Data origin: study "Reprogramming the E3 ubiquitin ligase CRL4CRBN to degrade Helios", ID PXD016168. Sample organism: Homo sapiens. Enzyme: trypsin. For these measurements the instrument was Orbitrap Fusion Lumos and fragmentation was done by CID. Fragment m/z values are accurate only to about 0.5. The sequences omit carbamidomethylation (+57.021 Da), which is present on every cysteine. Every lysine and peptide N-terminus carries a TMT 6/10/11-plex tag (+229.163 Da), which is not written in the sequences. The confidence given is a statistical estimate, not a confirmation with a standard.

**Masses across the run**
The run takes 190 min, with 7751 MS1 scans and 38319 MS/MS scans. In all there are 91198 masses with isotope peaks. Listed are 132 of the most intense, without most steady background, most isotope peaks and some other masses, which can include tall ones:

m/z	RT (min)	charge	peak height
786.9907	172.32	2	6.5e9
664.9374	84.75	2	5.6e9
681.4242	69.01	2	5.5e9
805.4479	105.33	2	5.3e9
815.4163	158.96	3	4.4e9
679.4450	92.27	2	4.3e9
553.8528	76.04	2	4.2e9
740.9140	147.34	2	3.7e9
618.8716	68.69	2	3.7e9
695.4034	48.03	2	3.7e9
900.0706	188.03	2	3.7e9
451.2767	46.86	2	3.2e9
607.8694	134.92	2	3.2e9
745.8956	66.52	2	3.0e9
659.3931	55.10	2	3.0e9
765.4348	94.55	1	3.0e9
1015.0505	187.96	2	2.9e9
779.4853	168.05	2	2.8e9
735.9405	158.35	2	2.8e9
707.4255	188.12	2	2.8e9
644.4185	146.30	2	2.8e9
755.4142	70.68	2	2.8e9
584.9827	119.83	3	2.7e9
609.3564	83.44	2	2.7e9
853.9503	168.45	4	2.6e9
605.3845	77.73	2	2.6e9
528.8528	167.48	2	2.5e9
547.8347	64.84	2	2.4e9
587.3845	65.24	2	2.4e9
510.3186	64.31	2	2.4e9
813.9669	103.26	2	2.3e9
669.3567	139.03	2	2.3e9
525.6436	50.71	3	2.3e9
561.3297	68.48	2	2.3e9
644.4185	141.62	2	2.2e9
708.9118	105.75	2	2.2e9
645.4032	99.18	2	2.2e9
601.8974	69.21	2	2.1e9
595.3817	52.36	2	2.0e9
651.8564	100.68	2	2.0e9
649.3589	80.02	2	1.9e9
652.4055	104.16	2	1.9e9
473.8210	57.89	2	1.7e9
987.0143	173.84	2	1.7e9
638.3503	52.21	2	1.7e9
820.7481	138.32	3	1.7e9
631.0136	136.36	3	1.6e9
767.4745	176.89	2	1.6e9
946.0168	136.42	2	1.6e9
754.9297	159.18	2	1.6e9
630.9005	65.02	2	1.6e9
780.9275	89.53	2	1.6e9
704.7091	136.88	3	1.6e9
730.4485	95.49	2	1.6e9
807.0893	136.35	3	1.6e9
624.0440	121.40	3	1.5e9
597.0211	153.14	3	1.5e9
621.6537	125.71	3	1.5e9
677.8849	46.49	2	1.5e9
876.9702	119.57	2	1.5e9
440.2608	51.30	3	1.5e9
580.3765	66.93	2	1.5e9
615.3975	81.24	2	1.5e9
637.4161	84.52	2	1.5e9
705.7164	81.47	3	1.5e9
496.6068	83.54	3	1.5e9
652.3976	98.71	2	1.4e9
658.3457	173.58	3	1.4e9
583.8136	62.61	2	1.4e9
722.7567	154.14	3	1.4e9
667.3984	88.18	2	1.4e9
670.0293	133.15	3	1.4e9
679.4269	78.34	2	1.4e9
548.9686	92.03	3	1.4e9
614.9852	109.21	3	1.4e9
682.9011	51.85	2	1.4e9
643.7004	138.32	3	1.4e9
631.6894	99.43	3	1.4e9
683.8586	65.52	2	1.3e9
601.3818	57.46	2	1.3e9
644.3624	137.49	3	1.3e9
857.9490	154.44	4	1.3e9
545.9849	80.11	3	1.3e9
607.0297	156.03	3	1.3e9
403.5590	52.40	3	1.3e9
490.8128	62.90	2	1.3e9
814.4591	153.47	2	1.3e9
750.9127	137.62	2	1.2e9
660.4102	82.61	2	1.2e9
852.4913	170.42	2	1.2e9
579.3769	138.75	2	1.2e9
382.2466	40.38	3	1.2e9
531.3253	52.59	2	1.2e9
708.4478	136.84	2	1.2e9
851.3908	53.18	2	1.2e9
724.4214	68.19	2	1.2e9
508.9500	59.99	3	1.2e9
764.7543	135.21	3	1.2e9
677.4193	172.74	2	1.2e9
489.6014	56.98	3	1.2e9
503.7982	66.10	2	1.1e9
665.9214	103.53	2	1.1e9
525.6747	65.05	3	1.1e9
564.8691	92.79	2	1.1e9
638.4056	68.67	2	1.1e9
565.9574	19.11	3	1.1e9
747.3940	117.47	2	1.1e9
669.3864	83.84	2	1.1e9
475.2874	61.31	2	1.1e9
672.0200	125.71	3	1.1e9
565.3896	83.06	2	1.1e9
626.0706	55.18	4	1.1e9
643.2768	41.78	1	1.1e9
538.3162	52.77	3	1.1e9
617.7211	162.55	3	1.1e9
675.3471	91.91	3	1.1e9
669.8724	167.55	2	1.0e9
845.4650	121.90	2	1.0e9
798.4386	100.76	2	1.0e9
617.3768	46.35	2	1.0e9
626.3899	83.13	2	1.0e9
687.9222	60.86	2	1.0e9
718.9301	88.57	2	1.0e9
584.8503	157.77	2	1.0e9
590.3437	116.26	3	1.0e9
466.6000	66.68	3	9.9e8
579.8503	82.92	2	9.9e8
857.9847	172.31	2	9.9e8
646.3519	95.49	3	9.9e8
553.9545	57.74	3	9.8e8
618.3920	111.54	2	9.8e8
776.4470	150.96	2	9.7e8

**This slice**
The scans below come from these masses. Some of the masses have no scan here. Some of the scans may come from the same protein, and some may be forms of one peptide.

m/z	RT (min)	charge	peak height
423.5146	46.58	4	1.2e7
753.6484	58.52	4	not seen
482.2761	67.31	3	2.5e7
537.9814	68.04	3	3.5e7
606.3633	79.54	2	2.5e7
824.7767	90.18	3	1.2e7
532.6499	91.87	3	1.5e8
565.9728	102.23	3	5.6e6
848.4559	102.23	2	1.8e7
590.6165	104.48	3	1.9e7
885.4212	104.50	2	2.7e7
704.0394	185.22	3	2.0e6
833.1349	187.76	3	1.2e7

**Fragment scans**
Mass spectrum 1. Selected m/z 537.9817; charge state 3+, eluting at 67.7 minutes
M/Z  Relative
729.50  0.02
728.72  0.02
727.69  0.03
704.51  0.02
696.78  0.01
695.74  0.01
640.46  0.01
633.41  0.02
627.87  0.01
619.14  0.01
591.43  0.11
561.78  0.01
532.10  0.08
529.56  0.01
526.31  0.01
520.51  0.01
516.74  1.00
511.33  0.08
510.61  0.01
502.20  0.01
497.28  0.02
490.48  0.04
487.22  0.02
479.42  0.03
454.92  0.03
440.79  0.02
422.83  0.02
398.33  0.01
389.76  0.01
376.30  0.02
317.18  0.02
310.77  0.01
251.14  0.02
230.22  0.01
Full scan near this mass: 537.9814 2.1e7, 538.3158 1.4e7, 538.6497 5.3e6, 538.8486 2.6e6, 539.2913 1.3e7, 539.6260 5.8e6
Fragment annotation: [(251.14, "b2^2"), (376.30, "y1"), (454.92, "b5^2"), (490.48, "y2"), (511.33, "b6^2"), (532.10, "precursor-H2O^3"), (591.43, "y3")]
Proposed peptide: RDFM(+15.99)LITNK 99%
From: Protein Churchill (CHURC1, Q8WUH1)

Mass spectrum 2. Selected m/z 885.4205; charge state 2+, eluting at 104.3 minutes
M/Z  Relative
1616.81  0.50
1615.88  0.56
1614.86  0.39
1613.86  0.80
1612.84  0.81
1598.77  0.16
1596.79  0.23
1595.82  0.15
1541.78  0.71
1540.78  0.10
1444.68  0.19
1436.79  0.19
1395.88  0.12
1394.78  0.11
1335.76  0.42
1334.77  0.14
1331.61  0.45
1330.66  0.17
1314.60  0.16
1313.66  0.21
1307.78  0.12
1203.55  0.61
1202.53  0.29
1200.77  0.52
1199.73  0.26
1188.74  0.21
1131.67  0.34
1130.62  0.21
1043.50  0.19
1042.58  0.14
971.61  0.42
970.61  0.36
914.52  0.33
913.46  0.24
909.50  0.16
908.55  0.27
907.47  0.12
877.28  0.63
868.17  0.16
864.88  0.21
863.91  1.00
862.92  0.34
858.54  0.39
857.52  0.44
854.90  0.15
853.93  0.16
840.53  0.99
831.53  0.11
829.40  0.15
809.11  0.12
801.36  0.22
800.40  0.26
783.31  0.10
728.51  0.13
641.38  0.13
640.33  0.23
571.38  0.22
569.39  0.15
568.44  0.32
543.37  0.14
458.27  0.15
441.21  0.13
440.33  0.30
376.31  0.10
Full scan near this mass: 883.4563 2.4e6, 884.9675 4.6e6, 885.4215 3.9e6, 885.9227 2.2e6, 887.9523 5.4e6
Fragment annotation: [(440.33, "b2"), (568.44, "b3"), (569.39, "b3 M+1"), (640.33, "y5"), (641.38, "y5 M+1"), (728.51, "b4"), (783.31, "y6-NH3"), (800.40, "y6"), (840.53, "b5-NH3"), (857.52, "b5"), (913.46, "y7"), (970.61, "b6"), (1042.58, "y8"), (1130.62, "b7"), (1202.53, "y9"), (1313.66, "y10-NH3"), (1314.60, "y10-NH3 M+1"), (1330.66, "y10"), (1334.77, "b9"), (1595.82, "b11")]
Proposed peptide: PLQCEICGFTCR 99%
From: E3 ubiquitin-protein ligase ZFP91 (ZFP91, Q96JP5) (or a close relative)

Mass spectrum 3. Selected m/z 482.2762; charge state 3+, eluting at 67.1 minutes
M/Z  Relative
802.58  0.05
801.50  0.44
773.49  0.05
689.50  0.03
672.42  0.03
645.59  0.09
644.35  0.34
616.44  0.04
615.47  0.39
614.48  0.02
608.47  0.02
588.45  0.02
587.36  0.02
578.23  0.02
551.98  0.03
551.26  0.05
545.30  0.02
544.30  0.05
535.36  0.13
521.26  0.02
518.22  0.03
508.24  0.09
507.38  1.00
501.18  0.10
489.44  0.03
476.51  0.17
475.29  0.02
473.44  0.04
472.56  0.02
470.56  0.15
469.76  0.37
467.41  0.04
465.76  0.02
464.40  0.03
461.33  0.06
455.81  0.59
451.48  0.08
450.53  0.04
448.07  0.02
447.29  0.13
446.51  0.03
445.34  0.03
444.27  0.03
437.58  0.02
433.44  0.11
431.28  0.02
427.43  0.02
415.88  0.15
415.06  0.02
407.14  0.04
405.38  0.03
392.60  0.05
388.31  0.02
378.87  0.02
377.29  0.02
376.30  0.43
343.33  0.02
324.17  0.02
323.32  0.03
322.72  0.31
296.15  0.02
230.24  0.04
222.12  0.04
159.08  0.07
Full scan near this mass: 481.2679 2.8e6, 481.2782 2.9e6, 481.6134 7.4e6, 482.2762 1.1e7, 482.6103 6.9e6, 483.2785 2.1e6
Fragment annotation: [(159.08, "imm. W"), (322.72, "y3^2"), (376.30, "y1"), (377.29, "y1 M+1"), (388.31, "b2"), (415.88, "y4^2"), (469.76, "b6^2"), (476.51, "precursor-H2O^3"), (507.38, "y2"), (508.24, "y2 M+1"), (535.36, "b7^2"), (615.47, "b4"), (616.44, "b4 M+1"), (644.35, "y3"), (801.50, "b5"), (802.58, "b5 M+1")]
Proposed peptide: ASLNWHMK 99%
From: E3 ubiquitin-protein ligase ZFP91 (ZFP91, Q96JP5) (or a close relative)

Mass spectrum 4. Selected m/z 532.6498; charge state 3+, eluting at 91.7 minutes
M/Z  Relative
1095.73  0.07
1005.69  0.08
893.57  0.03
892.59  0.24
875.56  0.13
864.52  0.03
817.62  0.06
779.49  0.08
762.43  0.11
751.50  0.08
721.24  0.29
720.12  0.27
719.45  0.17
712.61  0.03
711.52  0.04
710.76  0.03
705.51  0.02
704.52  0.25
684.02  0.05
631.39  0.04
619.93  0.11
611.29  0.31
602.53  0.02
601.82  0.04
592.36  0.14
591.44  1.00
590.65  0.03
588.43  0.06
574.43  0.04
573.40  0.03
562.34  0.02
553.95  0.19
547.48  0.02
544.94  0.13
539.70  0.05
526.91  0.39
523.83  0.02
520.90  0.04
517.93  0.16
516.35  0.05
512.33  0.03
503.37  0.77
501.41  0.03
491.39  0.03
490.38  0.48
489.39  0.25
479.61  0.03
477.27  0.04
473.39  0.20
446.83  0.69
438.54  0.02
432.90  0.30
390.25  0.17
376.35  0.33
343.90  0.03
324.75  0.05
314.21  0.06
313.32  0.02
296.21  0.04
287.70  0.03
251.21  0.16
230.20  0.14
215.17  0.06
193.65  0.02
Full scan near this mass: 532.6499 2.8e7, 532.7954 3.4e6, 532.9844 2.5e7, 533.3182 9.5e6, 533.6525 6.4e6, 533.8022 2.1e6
Against scan 1, the neutral mass is about 16.00 Da lighter. The peaks in common include scan 1's b2^2, y1, y2 and y3. Shifted by that mass, divided by the ion's charge: scan 1's b5^2 to 446.83, b6^2 to 503.37.
Fragment annotation: [(251.21, "b2^2"), (296.21, "y3^2"), (324.75, "b3^2"), (376.35, "y1"), (390.25, "b4^2"), (446.83, "b5^2"), (473.39, "a2 or y2-NH3"), (490.38, "y2"), (491.39, "y2 M+1"), (501.41, "b2"), (503.37, "b6^2"), (526.91, "precursor-H2O^3"), (544.94, "b7-H2O^2"), (553.95, "b7^2"), (573.40, "y3-H2O"), (574.43, "y3-NH3"), (591.44, "y3"), (592.36, "y3 M+1"), (611.29, "b8^2"), (631.39, "b3-NH3"), (704.52, "y4"), (705.51, "y4 M+1"), (762.43, "b4-NH3"), (779.49, "b4"), (817.62, "y5"), (875.56, "b5-NH3"), (892.59, "b5"), (893.57, "b5 M+1"), (1005.69, "b6"), (1095.73, "y7")]
Proposed peptide: RDFMLITNK 99%
From: Protein Churchill (CHURC1, Q8WUH1)

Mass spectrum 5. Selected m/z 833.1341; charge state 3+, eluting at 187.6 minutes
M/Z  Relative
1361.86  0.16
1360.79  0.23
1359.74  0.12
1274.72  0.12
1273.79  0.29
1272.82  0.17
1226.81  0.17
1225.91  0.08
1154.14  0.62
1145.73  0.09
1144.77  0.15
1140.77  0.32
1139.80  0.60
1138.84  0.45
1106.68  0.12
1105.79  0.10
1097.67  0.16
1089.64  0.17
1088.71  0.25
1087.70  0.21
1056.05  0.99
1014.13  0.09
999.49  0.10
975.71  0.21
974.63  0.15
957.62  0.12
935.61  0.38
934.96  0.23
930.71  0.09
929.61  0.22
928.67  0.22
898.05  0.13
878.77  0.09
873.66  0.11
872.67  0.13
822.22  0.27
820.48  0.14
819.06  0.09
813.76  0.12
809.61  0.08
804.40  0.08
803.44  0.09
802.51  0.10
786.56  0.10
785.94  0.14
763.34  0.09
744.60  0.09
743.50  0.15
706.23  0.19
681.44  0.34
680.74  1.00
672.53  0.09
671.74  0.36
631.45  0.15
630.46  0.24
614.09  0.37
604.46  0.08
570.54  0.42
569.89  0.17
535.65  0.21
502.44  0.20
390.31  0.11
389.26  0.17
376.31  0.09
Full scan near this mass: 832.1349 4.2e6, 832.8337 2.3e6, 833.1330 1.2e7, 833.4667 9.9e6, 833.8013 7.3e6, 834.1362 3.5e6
Fragment annotation: [(389.26, "y3"), (502.44, "y4"), (569.89, "y10^2"), (630.46, "y5"), (671.74, "b11-H2O^2"), (680.74, "b11^2"), (706.23, "y13^2"), (743.50, "y6"), (744.60, "y6 M+1"), (928.67, "y8"), (957.62, "b7-NH3"), (974.63, "b7"), (1014.13, "y19^2"), (1087.70, "b8"), (1105.79, "b19^2"), (1138.84, "y10"), (1144.77, "b9"), (1145.73, "b9 M+1"), (1225.91, "y11"), (1272.82, "b10"), (1359.74, "b11")]
Proposed peptide: QLEN(+0.98)GTTLGQSPLGQIQLTIR 90% or Q(+0.98)LENGTTLGQSPLGQIQLTIR 10%
Too few site-determining ions to place the modification firmly.
From: Extended synaptotagmin-2 (ESYT2, A0FGR8)

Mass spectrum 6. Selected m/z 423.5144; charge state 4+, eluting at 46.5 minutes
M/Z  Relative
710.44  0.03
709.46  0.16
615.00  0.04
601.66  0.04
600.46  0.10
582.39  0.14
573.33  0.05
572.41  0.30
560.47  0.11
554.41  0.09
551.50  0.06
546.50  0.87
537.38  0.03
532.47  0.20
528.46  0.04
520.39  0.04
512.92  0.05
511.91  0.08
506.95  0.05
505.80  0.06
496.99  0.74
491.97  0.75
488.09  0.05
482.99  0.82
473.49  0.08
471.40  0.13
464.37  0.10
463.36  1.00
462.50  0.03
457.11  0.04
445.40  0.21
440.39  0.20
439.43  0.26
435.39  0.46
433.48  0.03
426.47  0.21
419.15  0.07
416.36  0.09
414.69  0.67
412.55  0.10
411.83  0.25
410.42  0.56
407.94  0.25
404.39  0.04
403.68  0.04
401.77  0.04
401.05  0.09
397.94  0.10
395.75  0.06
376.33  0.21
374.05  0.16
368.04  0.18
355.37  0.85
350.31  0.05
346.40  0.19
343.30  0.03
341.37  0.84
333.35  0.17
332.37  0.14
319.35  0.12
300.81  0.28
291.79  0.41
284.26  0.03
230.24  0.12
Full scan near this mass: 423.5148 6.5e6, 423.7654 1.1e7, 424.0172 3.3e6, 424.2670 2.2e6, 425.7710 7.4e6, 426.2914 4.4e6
Fragment annotation: [(300.81, "y3^2"), (343.30, "b1"), (355.37, "b4^2"), (376.33, "y1"), (407.94, "y9^3"), (410.42, "b9^3"), (411.83, "b5^2"), (435.39, "y6^2"), (445.40, "y2-H2O"), (463.36, "y2"), (464.37, "y2 M+1"), (471.40, "b2"), (491.97, "y7^2"), (496.99, "b7^2"), (546.50, "b8^2"), (554.41, "b3-H2O"), (560.47, "y8^2"), (572.41, "b3"), (573.33, "b3 M+1"), (582.39, "y3-H2O"), (600.46, "y3"), (601.66, "y3 M+1"), (615.00, "b9^2"), (709.46, "b4"), (710.44, "b4 M+1")]
Proposed peptide: LQTHIGLVHSK 99%
From: Leucine-rich repeat-containing protein 42 (LRRC42, Q9Y546)

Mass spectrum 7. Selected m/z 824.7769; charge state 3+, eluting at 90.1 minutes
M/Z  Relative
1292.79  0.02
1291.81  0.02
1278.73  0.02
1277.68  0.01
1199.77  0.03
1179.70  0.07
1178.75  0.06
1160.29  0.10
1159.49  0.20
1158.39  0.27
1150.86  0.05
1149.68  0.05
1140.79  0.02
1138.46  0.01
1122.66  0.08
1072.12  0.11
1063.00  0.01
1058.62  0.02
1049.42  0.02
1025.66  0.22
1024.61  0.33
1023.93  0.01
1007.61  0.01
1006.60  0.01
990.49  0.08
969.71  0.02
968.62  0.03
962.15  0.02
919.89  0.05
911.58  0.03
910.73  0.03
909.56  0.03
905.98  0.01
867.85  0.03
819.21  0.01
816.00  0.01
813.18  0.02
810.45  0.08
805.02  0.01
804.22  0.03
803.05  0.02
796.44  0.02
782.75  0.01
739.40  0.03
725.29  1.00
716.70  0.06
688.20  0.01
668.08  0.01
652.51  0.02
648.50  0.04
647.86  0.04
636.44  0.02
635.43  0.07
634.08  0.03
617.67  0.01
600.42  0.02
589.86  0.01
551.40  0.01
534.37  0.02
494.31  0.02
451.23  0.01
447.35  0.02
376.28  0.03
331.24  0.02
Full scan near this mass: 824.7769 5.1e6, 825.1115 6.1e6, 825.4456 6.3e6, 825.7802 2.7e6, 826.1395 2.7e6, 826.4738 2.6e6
Fragment annotation: [(376.28, "y1"), (447.35, "y2"), (534.37, "y3"), (635.43, "y4"), (636.44, "y4 M+1"), (647.86, "b10^2"), (725.29, "y11^2"), (739.40, "b5"), (909.56, "b7"), (968.62, "y7"), (969.71, "y7 M+1"), (1024.61, "b8"), (1025.66, "b8 M+1"), (1178.75, "y9")]
Proposed peptide: TYGTSGLDNRPLFGETSAK 99%
From: Transmembrane protein 243 (TMEM243, Q9BU79)

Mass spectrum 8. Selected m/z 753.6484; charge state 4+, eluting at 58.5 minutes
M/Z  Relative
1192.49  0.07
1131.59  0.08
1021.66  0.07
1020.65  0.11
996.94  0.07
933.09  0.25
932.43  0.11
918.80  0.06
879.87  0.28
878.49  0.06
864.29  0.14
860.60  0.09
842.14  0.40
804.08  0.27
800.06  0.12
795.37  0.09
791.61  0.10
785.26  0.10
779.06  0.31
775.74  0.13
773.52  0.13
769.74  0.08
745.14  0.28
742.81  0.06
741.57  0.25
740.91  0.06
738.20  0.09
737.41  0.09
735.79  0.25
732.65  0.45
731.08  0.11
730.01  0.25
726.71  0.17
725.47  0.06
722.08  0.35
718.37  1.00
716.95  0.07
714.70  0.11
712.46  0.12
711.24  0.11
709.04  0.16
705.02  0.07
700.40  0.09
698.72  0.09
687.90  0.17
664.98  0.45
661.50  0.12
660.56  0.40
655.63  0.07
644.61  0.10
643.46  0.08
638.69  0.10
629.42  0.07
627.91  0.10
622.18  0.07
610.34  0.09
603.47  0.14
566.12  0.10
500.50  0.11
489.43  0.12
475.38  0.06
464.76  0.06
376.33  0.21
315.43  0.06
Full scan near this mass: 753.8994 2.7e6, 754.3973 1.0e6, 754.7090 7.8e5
Fragment annotation: [(315.43, "b3^2"), (376.33, "y1"), (489.43, "y2"), (603.47, "y3"), (629.42, "b3"), (638.69, "y14^3"), (643.46, "y4-NH3 or y9^2"), (660.56, "y4"), (661.50, "y4 M+1"), (664.98, "b14^3"), (718.37, "b15^3"), (725.47, "b4-NH3"), (735.79, "b10^2"), (773.52, "y5"), (795.37, "y18^3"), (800.06, "b11^2"), (804.08, "b18^3"), (842.14, "b19^3"), (860.60, "y6"), (864.29, "b12^2"), (932.43, "b13^2"), (1020.65, "y7"), (1192.49, "y18^2")]
Proposed peptide: RQDLEVEVRDEQHQCSLGNLK 99%
From: Extended synaptotagmin-2 (ESYT2, A0FGR8)

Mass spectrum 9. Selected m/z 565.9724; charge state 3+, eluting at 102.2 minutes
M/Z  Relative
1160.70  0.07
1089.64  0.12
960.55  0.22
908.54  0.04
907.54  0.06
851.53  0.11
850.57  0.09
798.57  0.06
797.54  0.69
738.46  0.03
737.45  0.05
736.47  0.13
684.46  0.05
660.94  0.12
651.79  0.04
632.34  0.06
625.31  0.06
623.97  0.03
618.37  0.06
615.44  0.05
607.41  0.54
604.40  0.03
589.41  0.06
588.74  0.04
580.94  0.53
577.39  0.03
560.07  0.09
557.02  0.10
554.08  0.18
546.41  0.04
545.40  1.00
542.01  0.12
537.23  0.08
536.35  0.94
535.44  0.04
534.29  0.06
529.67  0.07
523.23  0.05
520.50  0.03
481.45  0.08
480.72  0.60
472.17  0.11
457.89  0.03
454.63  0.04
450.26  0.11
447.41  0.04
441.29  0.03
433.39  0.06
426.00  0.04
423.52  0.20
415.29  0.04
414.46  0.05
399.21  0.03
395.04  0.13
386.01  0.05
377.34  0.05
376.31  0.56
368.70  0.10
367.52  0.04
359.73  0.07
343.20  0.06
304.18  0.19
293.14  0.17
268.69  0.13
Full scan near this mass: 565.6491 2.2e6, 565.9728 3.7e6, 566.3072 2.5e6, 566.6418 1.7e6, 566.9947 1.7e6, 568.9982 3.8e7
Fragment annotation: [(268.69, "y2^2"), (304.18, "y3^2"), (368.70, "y4^2"), (376.31, "y1"), (377.34, "y1 M+1"), (450.26, "y5^2"), (480.72, "b6^2"), (536.35, "y2"), (537.23, "y2 M+1"), (545.40, "b7^2"), (560.07, "precursor-H2O^3"), (580.94, "b8^2"), (589.41, "y3-H2O"), (607.41, "y3"), (660.94, "b9^2"), (684.46, "b4"), (736.47, "y4"), (737.45, "y4 M+1"), (797.54, "b5"), (798.57, "b5 M+1"), (960.55, "b6"), (1089.64, "b7"), (1160.70, "b8")]
Proposed peptide: LEPDLYEACK 99%
From: Golgi apparatus protein 1 (GLG1, Q92896)

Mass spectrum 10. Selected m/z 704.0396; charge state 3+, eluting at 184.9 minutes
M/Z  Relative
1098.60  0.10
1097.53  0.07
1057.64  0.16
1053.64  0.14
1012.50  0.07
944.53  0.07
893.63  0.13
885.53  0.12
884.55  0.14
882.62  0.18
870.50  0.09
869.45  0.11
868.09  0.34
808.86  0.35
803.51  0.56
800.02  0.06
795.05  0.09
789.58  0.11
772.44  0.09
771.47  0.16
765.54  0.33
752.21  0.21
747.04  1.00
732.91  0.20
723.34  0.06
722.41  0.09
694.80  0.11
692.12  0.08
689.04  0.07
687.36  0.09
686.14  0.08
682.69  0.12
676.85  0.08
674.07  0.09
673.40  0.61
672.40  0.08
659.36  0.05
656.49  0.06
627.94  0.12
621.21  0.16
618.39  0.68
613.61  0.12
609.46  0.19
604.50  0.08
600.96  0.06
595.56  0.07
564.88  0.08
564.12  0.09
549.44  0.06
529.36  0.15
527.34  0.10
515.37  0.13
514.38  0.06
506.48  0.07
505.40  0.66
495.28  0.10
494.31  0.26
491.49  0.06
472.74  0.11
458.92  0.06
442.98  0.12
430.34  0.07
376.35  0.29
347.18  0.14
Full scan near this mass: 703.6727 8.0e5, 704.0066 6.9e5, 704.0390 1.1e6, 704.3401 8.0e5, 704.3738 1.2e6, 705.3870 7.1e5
Fragment annotation: [(376.35, "y1"), (472.74, "b5^2"), (505.40, "y2"), (506.48, "y2 M+1"), (514.38, "b2"), (527.34, "y6^2"), (529.36, "b6^2"), (609.46, "b7^2"), (618.39, "y3"), (672.40, "a3"), (673.40, "b8^2"), (747.04, "b9^2"), (765.54, "y4"), (803.51, "b10^2"), (868.09, "b11^2"), (893.63, "y5"), (944.53, "b5"), (1053.64, "y6"), (1057.64, "b6")]
Proposed peptide: HM(+15.99)WPFICQFIEK 99%
From: Extended synaptotagmin-2 (ESYT2, A0FGR8)

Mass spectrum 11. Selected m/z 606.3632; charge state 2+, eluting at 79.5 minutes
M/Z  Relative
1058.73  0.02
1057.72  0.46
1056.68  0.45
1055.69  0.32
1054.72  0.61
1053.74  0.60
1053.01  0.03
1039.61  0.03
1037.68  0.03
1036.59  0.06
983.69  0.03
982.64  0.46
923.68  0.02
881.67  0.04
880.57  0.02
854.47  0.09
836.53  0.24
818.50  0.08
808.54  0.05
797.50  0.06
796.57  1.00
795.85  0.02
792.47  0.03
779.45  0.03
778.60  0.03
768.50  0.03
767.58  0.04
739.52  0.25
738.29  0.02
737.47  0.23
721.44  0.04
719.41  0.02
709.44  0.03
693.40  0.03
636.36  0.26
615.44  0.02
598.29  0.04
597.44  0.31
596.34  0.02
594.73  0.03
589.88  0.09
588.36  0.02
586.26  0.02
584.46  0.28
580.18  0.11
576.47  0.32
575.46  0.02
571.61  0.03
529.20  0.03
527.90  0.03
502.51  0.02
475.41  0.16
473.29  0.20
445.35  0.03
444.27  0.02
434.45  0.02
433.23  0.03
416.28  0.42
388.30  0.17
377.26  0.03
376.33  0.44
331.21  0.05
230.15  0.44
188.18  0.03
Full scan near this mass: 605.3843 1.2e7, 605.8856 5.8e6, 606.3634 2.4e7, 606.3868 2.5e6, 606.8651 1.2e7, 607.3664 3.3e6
Fragment annotation: none made
Proposed peptide: no reliable match

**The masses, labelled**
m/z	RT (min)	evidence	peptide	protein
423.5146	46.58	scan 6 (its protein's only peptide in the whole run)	LQTHIGLVHSK	LRRC42 (rests on one peptide)
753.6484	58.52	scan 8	RQDLEVEVRDEQHQCSLGNLK	ESYT2
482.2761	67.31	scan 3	ASLNWHMK	ZFP91 (or a close relative)
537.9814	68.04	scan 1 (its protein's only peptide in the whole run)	RDFM(+15.99)LITNK	CHURC1 (rests on one peptide)
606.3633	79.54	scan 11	no label	-
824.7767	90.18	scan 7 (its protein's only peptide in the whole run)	TYGTSGLDNRPLFGETSAK	TMEM243 (rests on one peptide)
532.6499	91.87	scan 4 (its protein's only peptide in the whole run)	RDFMLITNK	CHURC1 (rests on one peptide)
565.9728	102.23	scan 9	LEPDLYEACK	GLG1
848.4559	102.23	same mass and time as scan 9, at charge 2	LEPDLYEACK	GLG1
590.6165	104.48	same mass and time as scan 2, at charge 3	PLQCEICGFTCR	ZFP91 (or a close relative)
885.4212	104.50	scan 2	PLQCEICGFTCR	ZFP91 (or a close relative)
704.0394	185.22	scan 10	HM(+15.99)WPFICQFIEK	ESYT2
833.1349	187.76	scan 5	QLEN(+0.98)GTTLGQSPLGQIQLTIR (site uncertain)	ESYT2

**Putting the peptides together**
- Scans 2 and 3: 2 peptides of E3 ubiquitin-protein ligase ZFP91 (ZFP91, Q96JP5). These scans cover residues 399-410 and 413-420 of its 570 residues. Each could also come from a close relative.
- Scans 5, 8 and 10: 3 peptides of Extended synaptotagmin-2 (ESYT2, A0FGR8). These scans cover residues 204-215, 597-617 and 775-795 of its 921 residues.